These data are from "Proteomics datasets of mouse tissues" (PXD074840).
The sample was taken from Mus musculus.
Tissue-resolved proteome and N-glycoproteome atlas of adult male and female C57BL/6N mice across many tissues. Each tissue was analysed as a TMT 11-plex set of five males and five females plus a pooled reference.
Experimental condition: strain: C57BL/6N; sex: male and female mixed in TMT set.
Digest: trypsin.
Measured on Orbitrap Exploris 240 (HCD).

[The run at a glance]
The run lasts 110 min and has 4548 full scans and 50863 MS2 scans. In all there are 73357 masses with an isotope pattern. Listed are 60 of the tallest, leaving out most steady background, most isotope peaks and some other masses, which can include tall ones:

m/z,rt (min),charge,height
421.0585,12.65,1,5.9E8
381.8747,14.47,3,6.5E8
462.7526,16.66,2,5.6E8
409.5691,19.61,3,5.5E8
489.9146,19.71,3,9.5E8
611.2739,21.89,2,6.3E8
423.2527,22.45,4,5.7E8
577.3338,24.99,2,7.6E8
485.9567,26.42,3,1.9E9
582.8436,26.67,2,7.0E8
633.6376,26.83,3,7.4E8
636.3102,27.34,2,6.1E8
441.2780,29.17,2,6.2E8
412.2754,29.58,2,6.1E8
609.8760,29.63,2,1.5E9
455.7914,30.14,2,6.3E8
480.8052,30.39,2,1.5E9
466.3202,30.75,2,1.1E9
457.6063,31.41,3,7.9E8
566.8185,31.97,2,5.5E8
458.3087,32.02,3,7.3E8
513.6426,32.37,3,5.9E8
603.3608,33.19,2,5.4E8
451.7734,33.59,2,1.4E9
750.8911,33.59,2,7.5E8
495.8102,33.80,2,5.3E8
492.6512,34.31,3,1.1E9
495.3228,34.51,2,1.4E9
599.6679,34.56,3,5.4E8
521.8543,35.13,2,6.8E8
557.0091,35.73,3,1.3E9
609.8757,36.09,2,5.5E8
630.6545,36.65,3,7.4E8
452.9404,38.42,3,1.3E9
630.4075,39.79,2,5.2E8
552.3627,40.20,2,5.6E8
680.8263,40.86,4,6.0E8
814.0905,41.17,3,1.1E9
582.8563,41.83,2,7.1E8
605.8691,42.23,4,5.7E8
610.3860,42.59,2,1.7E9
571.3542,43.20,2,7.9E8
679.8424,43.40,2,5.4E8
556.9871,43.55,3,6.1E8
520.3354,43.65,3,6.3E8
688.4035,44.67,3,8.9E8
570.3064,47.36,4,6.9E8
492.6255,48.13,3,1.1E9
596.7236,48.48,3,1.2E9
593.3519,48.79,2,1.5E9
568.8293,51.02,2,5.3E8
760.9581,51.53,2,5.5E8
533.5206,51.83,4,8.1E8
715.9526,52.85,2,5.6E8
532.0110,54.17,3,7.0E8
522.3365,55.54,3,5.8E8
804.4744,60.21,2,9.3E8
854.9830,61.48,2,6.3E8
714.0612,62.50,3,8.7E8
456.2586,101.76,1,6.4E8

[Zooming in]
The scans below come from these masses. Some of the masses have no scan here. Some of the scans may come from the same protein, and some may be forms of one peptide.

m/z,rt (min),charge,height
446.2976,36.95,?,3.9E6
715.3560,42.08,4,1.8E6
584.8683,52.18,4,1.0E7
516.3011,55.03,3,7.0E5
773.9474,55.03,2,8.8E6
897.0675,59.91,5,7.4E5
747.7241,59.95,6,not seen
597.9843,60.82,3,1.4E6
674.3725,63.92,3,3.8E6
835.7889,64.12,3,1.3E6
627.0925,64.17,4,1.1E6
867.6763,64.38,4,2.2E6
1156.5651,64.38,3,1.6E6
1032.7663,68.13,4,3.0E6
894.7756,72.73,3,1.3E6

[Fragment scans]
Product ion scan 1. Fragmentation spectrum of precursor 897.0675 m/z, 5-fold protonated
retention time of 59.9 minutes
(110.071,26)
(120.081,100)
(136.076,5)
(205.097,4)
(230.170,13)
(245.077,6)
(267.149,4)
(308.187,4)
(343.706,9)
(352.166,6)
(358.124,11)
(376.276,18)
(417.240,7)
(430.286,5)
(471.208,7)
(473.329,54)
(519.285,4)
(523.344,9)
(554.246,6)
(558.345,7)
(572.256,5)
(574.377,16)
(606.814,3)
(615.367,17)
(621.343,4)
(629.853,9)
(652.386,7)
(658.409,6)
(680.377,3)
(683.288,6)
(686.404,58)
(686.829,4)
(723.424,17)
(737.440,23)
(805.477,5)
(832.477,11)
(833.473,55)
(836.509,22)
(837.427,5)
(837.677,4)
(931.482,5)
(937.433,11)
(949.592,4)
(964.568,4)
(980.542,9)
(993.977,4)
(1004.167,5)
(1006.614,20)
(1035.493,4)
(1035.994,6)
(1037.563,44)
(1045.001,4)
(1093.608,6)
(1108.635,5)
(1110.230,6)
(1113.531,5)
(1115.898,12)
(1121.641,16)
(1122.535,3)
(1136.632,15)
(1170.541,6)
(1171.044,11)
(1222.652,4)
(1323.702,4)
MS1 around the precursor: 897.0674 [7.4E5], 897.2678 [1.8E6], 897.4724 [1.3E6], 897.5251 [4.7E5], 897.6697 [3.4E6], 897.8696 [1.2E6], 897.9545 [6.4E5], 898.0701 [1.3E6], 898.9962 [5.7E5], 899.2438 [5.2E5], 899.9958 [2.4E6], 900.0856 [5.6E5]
What each peak is: {"110.071": "imm(H)", "120.081": "imm(F)", "136.076": "imm(Y)", "205.097": "internal-FG", "230.170": "cleaved tag", "245.077": "internal-ED", "352.166": "internal-FFG", "376.276": "y1", "430.286": "b2", "473.329": "y2", "558.345": "b3", "574.377": "y3", "615.367": "b4", "621.343": "y9-17^2", "629.853": "y9^2", "658.409": "a5", "680.377": "y10^2", "686.404": "b5", "737.440": "y4", "805.477": "a6", "832.477": "internal-PVYK[TMT6plex]D", "833.473": "b6", "836.509": "y5", "949.592": "y6", "980.542": "b7", "1006.614": "y7", "1037.563": "b8", "1108.635": "a9", "1115.898": "y25^3", "1121.641": "y8", "1136.632": "b9"}
Hits:
1. [TMT6plex]-TVQGAFFGVPVYK[TMT6plex]DHENC[Carbamidomethyl]ISGEDITHN[Deamidated]GIVYTPK[TMT6plex]	99%

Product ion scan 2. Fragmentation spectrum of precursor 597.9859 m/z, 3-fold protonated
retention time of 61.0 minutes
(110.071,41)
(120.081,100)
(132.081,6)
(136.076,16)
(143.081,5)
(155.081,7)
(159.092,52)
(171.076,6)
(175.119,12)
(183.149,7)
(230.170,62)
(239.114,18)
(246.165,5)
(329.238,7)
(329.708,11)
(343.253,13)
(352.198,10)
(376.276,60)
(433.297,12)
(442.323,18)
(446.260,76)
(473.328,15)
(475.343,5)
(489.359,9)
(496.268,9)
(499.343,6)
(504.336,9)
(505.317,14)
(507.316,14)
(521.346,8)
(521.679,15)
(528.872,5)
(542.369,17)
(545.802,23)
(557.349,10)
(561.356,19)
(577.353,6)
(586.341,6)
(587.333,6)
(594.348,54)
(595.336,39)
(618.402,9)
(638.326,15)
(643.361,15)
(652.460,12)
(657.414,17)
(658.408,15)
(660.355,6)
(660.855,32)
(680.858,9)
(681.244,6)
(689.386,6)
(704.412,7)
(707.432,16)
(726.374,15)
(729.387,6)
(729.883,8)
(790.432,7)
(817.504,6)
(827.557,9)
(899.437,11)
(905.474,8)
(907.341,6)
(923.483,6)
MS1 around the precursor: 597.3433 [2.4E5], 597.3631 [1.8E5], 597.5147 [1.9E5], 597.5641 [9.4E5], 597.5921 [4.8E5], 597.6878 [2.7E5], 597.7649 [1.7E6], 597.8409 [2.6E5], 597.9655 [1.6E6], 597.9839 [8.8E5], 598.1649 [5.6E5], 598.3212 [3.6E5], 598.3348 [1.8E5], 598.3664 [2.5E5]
What each peak is: {"110.071": "imm(H)", "120.081": "imm(F)", "159.092": "imm(W)", "230.170": "cleaved tag", "239.114": "b2", "352.198": "b3", "376.276": "y1", "507.316": "y2", "594.348": "y3", "638.326": "b6", "707.432": "y4", "899.437": "b8"}
Hits:
1. THITNAFNWLSMK[TMT6plex]	99%

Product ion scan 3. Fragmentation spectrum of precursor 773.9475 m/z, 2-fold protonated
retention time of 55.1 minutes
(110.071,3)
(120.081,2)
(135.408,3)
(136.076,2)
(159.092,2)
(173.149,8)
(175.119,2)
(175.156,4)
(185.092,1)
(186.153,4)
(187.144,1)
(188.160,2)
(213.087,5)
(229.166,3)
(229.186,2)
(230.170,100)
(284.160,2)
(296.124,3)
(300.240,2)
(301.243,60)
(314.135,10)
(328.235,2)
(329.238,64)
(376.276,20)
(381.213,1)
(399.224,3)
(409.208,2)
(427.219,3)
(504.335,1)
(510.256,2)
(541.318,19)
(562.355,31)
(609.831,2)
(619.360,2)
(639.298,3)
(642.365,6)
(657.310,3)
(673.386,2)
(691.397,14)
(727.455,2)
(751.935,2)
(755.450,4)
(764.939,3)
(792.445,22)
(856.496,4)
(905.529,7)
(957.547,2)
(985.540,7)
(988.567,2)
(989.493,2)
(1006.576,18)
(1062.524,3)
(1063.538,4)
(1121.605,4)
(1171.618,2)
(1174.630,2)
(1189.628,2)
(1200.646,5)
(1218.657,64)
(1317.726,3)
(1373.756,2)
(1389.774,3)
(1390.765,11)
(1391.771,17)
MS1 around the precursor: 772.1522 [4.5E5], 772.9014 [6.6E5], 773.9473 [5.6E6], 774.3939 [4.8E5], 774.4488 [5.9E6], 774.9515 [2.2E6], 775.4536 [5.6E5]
What each peak is: {"159.092": "imm(W)", "185.092": "internal-PD-28", "213.087": "internal-PD", "230.170": "cleaved tag", "296.124": "internal-PDT-18", "301.243": "a1", "314.135": "internal-PDT", "329.238": "b1", "376.276": "y1", "427.219": "internal-PDTI", "541.318": "b3", "562.355": "y2", "609.831": "y8^2", "642.365": "b4", "657.310": "internal-PDTITE", "673.386": "y3-18", "691.397": "y3", "727.455": "a5", "755.450": "b5", "764.939": "precursor-18^2", "792.445": "y4", "856.496": "b6", "905.529": "y5", "957.547": "a7", "985.540": "b7", "988.567": "y6-18", "1006.576": "y6", "1121.605": "y7", "1171.618": "b8", "1200.646": "y8-18", "1218.657": "y8"}
Hits:
1. [TMT6plex]-VPDTITEWK[TMT6plex]	99%

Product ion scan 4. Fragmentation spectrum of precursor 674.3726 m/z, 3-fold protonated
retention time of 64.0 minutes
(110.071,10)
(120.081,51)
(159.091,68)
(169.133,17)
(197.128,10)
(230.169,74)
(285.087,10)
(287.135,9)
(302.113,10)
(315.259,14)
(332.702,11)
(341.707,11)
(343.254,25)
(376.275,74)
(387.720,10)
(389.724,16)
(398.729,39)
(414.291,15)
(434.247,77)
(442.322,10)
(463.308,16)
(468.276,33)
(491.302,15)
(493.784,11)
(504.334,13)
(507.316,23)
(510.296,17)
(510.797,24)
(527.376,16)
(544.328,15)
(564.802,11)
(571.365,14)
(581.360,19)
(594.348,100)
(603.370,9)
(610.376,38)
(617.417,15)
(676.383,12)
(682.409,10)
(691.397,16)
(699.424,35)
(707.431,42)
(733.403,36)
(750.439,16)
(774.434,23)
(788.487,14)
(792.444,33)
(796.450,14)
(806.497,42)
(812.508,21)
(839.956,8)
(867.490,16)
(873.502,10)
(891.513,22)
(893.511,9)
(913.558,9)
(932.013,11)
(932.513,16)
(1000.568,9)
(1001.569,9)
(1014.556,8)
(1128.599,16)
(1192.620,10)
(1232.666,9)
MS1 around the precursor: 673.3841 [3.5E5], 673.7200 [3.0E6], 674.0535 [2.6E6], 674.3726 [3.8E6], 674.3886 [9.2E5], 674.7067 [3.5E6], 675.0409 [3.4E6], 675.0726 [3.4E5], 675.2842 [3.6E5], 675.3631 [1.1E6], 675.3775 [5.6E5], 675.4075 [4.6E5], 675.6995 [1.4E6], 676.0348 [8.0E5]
Relative to scan 2, the neutral mass is about 229.16 Da heavier. Shared peaks include scan 2's y1, y2, y3 and y4. Moved by the same mass: scan 2's b2 to 468.276, b3 to 581.360, b6 to 867.490, b8 to 1128.599.
What each peak is: {"110.071": "imm(H)", "120.081": "imm(F)", "159.091": "imm(W)", "230.169": "cleaved tag", "287.135": "internal-TNA", "332.702": "b4-18^2", "341.707": "b4^2", "376.275": "y1", "389.724": "b5-18^2", "398.729": "b5^2", "434.247": "b6^2", "468.276": "b2", "507.316": "y2", "564.802": "b8^2", "581.360": "b3", "594.348": "y3", "682.409": "b4", "707.431": "y4", "796.450": "b5", "867.490": "b6", "893.511": "y5", "1014.556": "b7", "1128.599": "b8"}
Hits:
1. [TMT6plex]-THITNAFNWLSMK[TMT6plex]	99%
Further peaks fit a co-eluting peptide: [TMT6plex]-NISFTVWDVGGQDK[TMT6plex], 3+, precursor 675.37. Ions: y2 491.302, b3 544.328, y4 676.383, b4 691.397, y5 733.403, b5 792.444, b6 891.513, b8 1192.620

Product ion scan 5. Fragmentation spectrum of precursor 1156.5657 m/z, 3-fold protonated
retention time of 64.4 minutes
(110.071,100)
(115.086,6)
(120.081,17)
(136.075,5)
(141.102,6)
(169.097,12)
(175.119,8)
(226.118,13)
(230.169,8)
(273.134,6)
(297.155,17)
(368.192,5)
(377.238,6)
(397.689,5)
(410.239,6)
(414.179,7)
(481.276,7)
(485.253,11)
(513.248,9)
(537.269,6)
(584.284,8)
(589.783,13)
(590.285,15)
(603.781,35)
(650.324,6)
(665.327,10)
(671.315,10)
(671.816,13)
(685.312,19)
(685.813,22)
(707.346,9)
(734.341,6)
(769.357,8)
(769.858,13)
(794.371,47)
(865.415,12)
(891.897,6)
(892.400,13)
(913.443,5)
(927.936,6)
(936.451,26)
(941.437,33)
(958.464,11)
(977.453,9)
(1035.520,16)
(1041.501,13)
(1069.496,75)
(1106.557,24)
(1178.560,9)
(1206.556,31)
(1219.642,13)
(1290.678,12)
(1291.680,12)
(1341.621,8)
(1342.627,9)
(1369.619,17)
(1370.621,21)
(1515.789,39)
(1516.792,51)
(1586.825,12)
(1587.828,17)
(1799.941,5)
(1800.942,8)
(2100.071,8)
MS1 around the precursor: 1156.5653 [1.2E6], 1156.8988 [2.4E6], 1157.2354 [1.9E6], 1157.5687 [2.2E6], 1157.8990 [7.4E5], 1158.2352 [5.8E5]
What each peak is: {"110.071": "imm(H)", "120.081": "imm(F)", "136.075": "imm(Y)", "141.102": "internal-PA-28", "169.097": "internal-PA", "175.119": "y1", "226.118": "internal-PQ", "230.169": "cleaved tag", "297.155": "internal-APQ", "368.192": "internal-APQA", "377.238": "b1", "397.689": "y8^2", "410.239": "internal-PQAL", "414.179": "internal-PAMGG", "481.276": "internal-PQALA", "513.248": "internal-PAMGGV", "537.269": "b2", "603.781": "b7^2", "650.324": "y6", "665.327": "b3", "685.312": "b8^2", "685.813": "b8^2+i", "707.346": "y7", "769.357": "b10^2", "769.858": "b10^2+i", "794.371": "b4", "865.415": "y9", "891.897": "b13^2", "913.443": "a5", "936.451": "y10", "941.437": "b5", "1035.520": "y11", "1041.501": "a6", "1069.496": "b6", "1106.557": "y12", "1178.560": "a7", "1206.556": "b7", "1219.642": "y13", "1290.678": "y14", "1291.680": "y14+i", "1341.621": "a8", "1342.627": "a8+i", "1369.619": "b8", "1370.621": "b8+i", "1515.789": "y16", "1516.792": "y16+i", "1586.825": "y17", "1587.828": "y17+i", "1799.941": "y20", "1800.942": "y20+i"}
Hits:
1. [TMT6plex]-FC[Carbamidomethyl]QEFQHYPAMGGVAPQALAVAASGPGSSFR	99%

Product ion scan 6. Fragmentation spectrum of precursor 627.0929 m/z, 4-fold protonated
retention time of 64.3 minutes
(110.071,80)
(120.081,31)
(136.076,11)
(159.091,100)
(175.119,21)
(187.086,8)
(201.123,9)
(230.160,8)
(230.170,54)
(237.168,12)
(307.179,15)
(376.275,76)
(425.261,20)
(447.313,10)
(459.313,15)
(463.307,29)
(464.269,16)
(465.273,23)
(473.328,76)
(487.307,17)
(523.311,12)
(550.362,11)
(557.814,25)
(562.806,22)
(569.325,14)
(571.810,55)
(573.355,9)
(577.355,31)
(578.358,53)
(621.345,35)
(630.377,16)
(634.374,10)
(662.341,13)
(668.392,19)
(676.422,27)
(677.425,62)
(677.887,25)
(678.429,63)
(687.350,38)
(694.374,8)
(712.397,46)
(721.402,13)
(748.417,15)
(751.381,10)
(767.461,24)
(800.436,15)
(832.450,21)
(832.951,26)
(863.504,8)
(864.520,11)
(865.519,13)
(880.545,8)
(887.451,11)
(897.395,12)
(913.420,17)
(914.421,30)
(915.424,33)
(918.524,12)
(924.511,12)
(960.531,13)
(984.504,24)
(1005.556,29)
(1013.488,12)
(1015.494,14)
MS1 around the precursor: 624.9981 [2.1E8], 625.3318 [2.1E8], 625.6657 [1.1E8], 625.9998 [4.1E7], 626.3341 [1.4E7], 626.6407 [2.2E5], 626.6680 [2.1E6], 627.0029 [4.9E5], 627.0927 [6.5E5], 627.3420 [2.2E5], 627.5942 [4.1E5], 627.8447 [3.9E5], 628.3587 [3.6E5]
What each peak is: {"110.071": "imm(H)", "120.081": "imm(F)", "230.170": "cleaved tag", "376.275": "y1", "459.313": "a3", "487.307": "b3", "523.311": "y2", "562.806": "b9-18^2", "571.810": "b9^2", "573.355": "y3-64", "621.345": "b10^2", "630.377": "y4-64", "634.374": "b4", "677.887": "b11^2", "694.374": "y4", "712.397": "b12-18^2", "721.402": "b12^2", "748.417": "b5", "918.524": "b7", "1005.556": "b8"}
Hits:
1. [TMT6plex]-GSIFNLGSHVLSLEQGNM[Oxidation]K[TMT6plex]	99%

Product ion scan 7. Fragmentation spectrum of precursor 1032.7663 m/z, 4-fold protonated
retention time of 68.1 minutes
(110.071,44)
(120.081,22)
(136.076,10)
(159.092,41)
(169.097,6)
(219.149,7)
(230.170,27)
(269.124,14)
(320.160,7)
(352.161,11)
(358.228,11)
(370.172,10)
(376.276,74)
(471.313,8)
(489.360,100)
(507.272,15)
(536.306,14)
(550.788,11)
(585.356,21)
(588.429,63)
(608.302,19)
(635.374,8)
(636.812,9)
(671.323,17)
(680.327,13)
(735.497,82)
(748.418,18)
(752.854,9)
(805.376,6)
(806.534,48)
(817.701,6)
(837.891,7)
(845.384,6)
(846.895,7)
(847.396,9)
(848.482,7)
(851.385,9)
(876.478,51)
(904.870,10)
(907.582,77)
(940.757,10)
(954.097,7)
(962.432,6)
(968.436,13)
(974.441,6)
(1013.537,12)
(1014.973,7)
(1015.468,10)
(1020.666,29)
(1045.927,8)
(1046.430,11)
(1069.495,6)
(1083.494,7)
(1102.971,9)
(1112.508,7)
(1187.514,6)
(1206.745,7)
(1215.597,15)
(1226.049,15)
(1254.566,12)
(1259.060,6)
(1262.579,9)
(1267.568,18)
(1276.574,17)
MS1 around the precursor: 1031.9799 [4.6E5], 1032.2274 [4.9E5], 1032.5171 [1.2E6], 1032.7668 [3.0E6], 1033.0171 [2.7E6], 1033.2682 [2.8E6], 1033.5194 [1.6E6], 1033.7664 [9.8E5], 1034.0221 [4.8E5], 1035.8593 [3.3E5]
What each peak is: {"110.071": "imm(H)", "120.081": "imm(F)", "136.076": "imm(Y)", "159.092": "imm(W)", "230.170": "cleaved tag", "269.124": "internal-PGN", "320.160": "internal-TAF", "358.228": "b1", "370.172": "internal-GNTP", "376.276": "y1", "471.313": "b2", "489.360": "y2", "507.272": "b6^2", "550.788": "b7^2", "585.356": "b3", "588.429": "y3", "608.302": "b8^2", "636.812": "b9^2", "671.323": "b10-18^2", "680.327": "b10^2", "735.497": "y4", "748.418": "b4", "752.854": "b11-18^2", "805.376": "b12^2", "806.534": "y5", "817.701": "b21^3", "846.895": "b13-18^2", "847.396": "b13-18^2+i", "848.482": "a5", "851.385": "b22^3", "876.478": "b5", "907.582": "y6", "940.757": "b25^3", "974.441": "b26^3", "1013.537": "b6", "1014.973": "b16^2", "1015.468": "b16^2+i", "1020.666": "y7", "1083.494": "b17^2", "1206.745": "y8", "1215.597": "b8", "1226.049": "b21^2", "1267.568": "b22-18^2", "1276.574": "b22^2"}
Hits:
1. [TMT6plex]-QLNYQHSDGSYSTFGNHGGGNTPGNTWLTAFVLK[TMT6plex] via the M+1 peak	98%

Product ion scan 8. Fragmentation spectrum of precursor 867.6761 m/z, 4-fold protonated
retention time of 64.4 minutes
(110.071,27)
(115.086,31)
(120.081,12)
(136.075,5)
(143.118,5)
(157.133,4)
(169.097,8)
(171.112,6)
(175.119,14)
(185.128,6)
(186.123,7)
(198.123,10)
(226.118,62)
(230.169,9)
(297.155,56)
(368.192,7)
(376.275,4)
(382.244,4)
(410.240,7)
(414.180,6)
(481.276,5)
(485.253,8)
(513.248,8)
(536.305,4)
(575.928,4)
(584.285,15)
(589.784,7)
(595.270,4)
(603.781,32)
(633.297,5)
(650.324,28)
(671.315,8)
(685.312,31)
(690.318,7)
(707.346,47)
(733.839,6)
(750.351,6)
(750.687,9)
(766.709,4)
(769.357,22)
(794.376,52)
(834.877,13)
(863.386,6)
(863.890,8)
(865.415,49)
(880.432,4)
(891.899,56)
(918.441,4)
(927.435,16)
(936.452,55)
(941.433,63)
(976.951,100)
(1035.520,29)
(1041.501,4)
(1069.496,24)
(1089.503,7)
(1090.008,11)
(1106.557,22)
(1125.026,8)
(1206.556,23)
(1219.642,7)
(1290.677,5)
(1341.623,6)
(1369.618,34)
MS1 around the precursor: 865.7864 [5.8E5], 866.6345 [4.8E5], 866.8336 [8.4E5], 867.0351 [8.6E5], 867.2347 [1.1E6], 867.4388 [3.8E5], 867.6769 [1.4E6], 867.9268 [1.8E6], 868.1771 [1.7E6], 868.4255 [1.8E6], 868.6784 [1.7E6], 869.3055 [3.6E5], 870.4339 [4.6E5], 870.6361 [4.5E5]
The same neutral mass as scan 5, at another charge and at about the same time. Shared peaks include scan 5's y6, y7, y9, y10, y11, y12, y13 and y14.
What each peak is: {"110.071": "imm(H)", "120.081": "imm(F)", "136.075": "imm(Y)", "143.118": "internal-VA-28", "157.133": "internal-AL-28", "169.097": "internal-PA", "171.112": "internal-VA", "175.119": "y1", "185.128": "internal-AL", "198.123": "internal-PQ-28", "226.118": "internal-PQ", "230.169": "cleaved tag", "297.155": "internal-APQ", "368.192": "internal-APQA", "410.240": "internal-PQAL", "414.180": "internal-PAMGG", "481.276": "internal-PQALA", "513.248": "internal-PAMGGV", "595.270": "b7-17^2", "603.781": "b7^2", "633.297": "y6-17", "650.324": "y6", "685.312": "b8^2", "690.318": "y7-17", "707.346": "y7", "733.839": "b9^2", "769.357": "b10^2", "794.376": "b4", "834.877": "b11^2", "863.386": "b12^2", "863.890": "b12^2+i", "865.415": "y9", "891.899": "b13^2", "918.441": "y10-18", "936.452": "y10", "941.433": "b5", "976.951": "b15^2", "1035.520": "y11", "1041.501": "a6", "1069.496": "b6", "1089.503": "b17^2", "1090.008": "b17^2+i", "1106.557": "y12", "1125.026": "b18^2", "1206.556": "b7", "1219.642": "y13", "1290.677": "y14", "1341.623": "a8", "1369.618": "b8"}
Hits:
1. [TMT6plex]-FC[Carbamidomethyl]QEFQHYPAMGGVAPQALAVAASGPGSSFR	99%

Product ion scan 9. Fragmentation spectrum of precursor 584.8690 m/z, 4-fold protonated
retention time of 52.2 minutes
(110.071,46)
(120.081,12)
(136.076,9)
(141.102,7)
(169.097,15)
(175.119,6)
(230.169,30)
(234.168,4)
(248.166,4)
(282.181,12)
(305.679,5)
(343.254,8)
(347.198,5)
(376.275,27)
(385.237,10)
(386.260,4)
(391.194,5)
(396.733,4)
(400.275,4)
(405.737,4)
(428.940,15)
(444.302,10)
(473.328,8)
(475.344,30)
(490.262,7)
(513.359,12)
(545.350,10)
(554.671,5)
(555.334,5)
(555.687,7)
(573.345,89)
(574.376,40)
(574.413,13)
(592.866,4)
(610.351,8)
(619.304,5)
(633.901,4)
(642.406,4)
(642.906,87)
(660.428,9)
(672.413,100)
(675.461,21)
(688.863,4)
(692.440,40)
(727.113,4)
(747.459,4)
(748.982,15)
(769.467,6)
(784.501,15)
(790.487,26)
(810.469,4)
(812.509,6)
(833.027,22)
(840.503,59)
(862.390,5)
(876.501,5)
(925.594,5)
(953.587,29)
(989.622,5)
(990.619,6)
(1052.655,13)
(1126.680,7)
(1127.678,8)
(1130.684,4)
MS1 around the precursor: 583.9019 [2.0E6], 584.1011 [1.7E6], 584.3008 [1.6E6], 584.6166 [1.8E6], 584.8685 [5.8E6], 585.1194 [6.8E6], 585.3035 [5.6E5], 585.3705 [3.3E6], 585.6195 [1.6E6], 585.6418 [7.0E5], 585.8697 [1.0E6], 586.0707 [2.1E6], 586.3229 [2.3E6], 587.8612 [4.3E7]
What each peak is: {"110.071": "imm(H)", "141.102": "internal-PA-28", "169.097": "internal-PA", "230.169": "cleaved tag", "282.181": "internal-PAL", "343.254": "b1", "376.275": "y1", "428.940": "y7^3", "444.302": "b2", "475.344": "y2", "545.350": "a3", "554.671": "b11^3", "555.334": "b3-18", "555.687": "y11^3", "573.345": "b3", "574.376": "y6^2", "574.413": "y3", "610.351": "internal-HK[TMT6plex]D", "633.901": "y7-18^2", "642.906": "y7^2", "672.413": "b4", "675.461": "y4", "692.440": "y8^2", "748.982": "y9^2", "769.467": "b5", "784.501": "y10^2", "790.487": "y5", "812.509": "a6", "833.027": "y11^2", "840.503": "b6", "925.594": "a7", "953.587": "b7", "1052.655": "b8"}
Hits:
1. [TMT6plex]-LTEVPALVHK[TMT6plex]DTVVK[TMT6plex]	99%

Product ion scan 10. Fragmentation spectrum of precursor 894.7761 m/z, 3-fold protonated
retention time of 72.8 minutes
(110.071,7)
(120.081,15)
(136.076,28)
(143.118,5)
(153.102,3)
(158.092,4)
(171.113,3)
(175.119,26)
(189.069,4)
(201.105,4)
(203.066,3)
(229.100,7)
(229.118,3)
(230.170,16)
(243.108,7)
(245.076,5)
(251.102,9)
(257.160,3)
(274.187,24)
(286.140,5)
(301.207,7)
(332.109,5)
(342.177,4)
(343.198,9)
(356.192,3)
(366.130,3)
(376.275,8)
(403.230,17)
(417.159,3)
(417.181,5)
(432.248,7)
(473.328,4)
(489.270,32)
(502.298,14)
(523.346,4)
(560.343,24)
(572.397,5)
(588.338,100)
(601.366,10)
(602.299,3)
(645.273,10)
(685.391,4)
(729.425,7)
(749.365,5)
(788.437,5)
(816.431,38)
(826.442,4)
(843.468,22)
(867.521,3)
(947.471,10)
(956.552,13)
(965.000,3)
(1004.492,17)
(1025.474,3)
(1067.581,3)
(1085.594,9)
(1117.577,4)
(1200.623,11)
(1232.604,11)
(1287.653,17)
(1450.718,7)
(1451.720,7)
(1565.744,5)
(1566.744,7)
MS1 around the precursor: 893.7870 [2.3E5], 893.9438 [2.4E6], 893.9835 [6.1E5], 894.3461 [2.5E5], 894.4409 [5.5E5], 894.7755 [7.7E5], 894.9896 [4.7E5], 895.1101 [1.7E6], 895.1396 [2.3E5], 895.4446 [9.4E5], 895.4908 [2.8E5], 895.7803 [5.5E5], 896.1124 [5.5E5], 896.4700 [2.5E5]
What each peak is: {"136.076": "imm(Y)", "143.118": "internal-GL-28", "158.092": "y1-17", "171.113": "internal-GL", "175.119": "y1", "189.069": "internal-MG", "201.105": "internal-PM-28", "203.066": "internal-SD", "229.100": "internal-PM", "229.118": "internal-LD", "230.170": "cleaved tag", "243.108": "internal-NQ", "245.076": "internal-DE", "251.102": "internal-YS", "257.160": "y2-17", "274.187": "y2", "286.140": "internal-GLD", "301.207": "b1", "332.109": "internal-SDE", "342.177": "internal-NQV", "356.192": "internal-INQ", "366.130": "internal-DYS", "403.230": "y3", "417.159": "internal-PMMG", "417.181": "internal-MGLD", "432.248": "b2", "489.270": "b3", "502.298": "y4", "560.343": "a4", "588.338": "b4", "601.366": "y5", "645.273": "internal-PMMGLD", "685.391": "b5", "729.425": "y6", "788.437": "a6", "816.431": "b6", "826.442": "y7-17", "843.468": "y7", "947.471": "b7", "956.552": "y8", "1004.492": "b8", "1067.581": "y9-18", "1085.594": "y9", "1117.577": "b9", "1200.623": "y10", "1232.604": "b10", "1287.653": "y11", "1450.718": "y12", "1451.720": "y12+i", "1565.744": "y13", "1566.744": "y13+i"}
Hits:
1. [TMT6plex]-AMGVPMMGLDYSDEINQVVEVR	99%

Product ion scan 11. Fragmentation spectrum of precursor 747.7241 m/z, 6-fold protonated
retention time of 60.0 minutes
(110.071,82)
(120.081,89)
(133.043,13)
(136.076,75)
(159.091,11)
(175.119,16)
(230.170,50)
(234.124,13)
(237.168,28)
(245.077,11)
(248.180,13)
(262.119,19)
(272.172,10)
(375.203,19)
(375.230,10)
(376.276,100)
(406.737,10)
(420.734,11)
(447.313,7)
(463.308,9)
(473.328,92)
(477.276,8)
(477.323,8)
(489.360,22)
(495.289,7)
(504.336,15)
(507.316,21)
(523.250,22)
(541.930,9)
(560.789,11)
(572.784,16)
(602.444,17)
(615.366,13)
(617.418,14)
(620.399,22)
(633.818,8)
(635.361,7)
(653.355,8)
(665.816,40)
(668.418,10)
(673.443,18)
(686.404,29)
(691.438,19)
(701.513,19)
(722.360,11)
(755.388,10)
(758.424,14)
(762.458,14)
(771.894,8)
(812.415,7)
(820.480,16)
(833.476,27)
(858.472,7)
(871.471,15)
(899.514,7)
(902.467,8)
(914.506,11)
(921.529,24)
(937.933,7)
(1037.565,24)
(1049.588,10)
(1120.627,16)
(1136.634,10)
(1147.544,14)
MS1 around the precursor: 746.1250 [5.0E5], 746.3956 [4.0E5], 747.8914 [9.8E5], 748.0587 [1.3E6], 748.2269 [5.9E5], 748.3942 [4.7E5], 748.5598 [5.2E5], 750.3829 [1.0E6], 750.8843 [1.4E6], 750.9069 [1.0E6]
What each peak is: {"110.071": "imm(H)", "120.081": "imm(F)", "133.043": "imm(C(cam))", "136.076": "imm(Y)", "230.170": "cleaved tag", "237.168": "y2^2", "245.077": "internal-ED", "376.276": "y1", "473.328": "y2", "615.366": "b4", "620.399": "internal-VYK[TMT6plex]", "686.404": "b5", "833.476": "b6", "1037.565": "b8", "1136.634": "b9"}
Hits:
1. [TMT6plex]-TVQGAFFGVPVYK[TMT6plex]DHENC[Carbamidomethyl]ISGEDITHN[Deamidated]GIVYTPK[TMT6plex]	40%
2. [TMT6plex]-TVQGAFFGVPVYK[TMT6plex]DHEN[Deamidated]C[Carbamidomethyl]ISGEDITHNGIVYTPK[TMT6plex]	15%

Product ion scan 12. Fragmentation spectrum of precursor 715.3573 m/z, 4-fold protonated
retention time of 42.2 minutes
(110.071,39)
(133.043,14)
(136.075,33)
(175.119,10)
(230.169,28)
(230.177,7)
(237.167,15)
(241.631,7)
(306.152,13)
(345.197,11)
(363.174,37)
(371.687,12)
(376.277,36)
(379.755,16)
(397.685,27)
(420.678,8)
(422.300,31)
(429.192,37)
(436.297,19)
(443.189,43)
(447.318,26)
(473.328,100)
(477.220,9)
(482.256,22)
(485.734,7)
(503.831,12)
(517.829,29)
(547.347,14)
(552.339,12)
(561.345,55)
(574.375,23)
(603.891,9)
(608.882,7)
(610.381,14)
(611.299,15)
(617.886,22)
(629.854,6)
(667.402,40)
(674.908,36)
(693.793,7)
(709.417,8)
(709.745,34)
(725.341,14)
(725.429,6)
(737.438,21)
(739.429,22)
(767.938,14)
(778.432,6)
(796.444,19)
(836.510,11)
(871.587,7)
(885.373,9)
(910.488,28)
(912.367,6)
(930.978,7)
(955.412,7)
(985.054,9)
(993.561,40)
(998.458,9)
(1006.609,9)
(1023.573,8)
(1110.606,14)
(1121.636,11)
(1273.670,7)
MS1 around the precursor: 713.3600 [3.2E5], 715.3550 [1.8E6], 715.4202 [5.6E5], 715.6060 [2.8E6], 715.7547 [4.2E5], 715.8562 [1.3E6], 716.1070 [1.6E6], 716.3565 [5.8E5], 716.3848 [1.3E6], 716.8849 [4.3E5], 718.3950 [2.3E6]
Against scan 1, the neutral mass is about 1622.90 Da lighter. The peaks in common include that scan's y1, y2, y3, y4, y5, y7, y8 and y9^2.
What each peak is: {"110.071": "imm(H)", "133.043": "imm(C(cam))", "136.075": "imm(Y)", "230.169": "cleaved tag", "237.167": "y2^2", "241.631": "b2^2", "306.152": "b3^2", "345.197": "b1", "363.174": "b4^2", "376.277": "y1", "443.189": "b5^2", "473.328": "y2", "482.256": "b2", "574.375": "y3", "611.299": "b3", "629.854": "y9^2", "693.793": "b10^2", "725.341": "b4", "737.438": "y4", "836.510": "y5", "885.373": "b5", "930.978": "y15^2", "955.412": "b15^2", "998.458": "b6", "1006.609": "y7", "1121.636": "y8"}
Hits:
1. [TMT6plex]-DHENC[Carbamidomethyl]ISGEDITHN[Deamidated]GIVYTPK[TMT6plex]	98%

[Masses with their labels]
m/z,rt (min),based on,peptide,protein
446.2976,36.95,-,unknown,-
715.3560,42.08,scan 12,[TMT6plex]-DHENC[Carbamidomethyl]ISGEDITHN[Deamidated]GIVYTPK[TMT6plex],Pzp
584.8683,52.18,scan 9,[TMT6plex]-LTEVPALVHK[TMT6plex]DTVVK[TMT6plex],Pzp
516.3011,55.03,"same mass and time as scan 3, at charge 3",[TMT6plex]-VPDTITEWK[TMT6plex],Pzp (or a close relative)
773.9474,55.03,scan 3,[TMT6plex]-VPDTITEWK[TMT6plex],Pzp (or a close relative)
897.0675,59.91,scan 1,[TMT6plex]-TVQGAFFGVPVYK[TMT6plex]DHENC[Carbamidomethyl]ISGEDITHN[Deamidated]GIVYTPK[TMT6plex],Pzp
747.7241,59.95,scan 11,[TMT6plex]-TVQGAFFGVPVYK[TMT6plex]DHENC[Carbamidomethyl]ISGEDITHN[Deamidated]GIVYTPK[TMT6plex] (only a guess),"Pzp, if the peptide is right"
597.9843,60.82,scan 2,THITNAFNWLSMK[TMT6plex],Pzp
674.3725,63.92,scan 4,[TMT6plex]-THITNAFNWLSMK[TMT6plex],Pzp
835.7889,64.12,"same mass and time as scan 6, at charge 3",[TMT6plex]-GSIFNLGSHVLSLEQGNM[Oxidation]K[TMT6plex],Pzp
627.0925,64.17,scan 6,[TMT6plex]-GSIFNLGSHVLSLEQGNM[Oxidation]K[TMT6plex],Pzp
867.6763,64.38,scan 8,[TMT6plex]-FC[Carbamidomethyl]QEFQHYPAMGGVAPQALAVAASGPGSSFR,Pzp
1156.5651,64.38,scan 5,[TMT6plex]-FC[Carbamidomethyl]QEFQHYPAMGGVAPQALAVAASGPGSSFR,Pzp
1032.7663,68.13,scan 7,[TMT6plex]-QLNYQHSDGSYSTFGNHGGGNTPGNTWLTAFVLK[TMT6plex] via the M+1 peak,Pzp
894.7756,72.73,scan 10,[TMT6plex]-AMGVPMMGLDYSDEINQVVEVR,Pzp

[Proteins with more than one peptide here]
- Scans 1, 2, 3, 4, 5, 6, 7, 8, 9, 10 and 12: 9 peptides of Pregnancy zone protein (Pzp, Q61838). These scans cover residues 502-520, 625-658, 688-740, 770-778, 899-913, 1027-1060 and 1074-1086 of its 1495 residues. 1 of the peptides could also come from a close relative. Scan 11 may belong here too.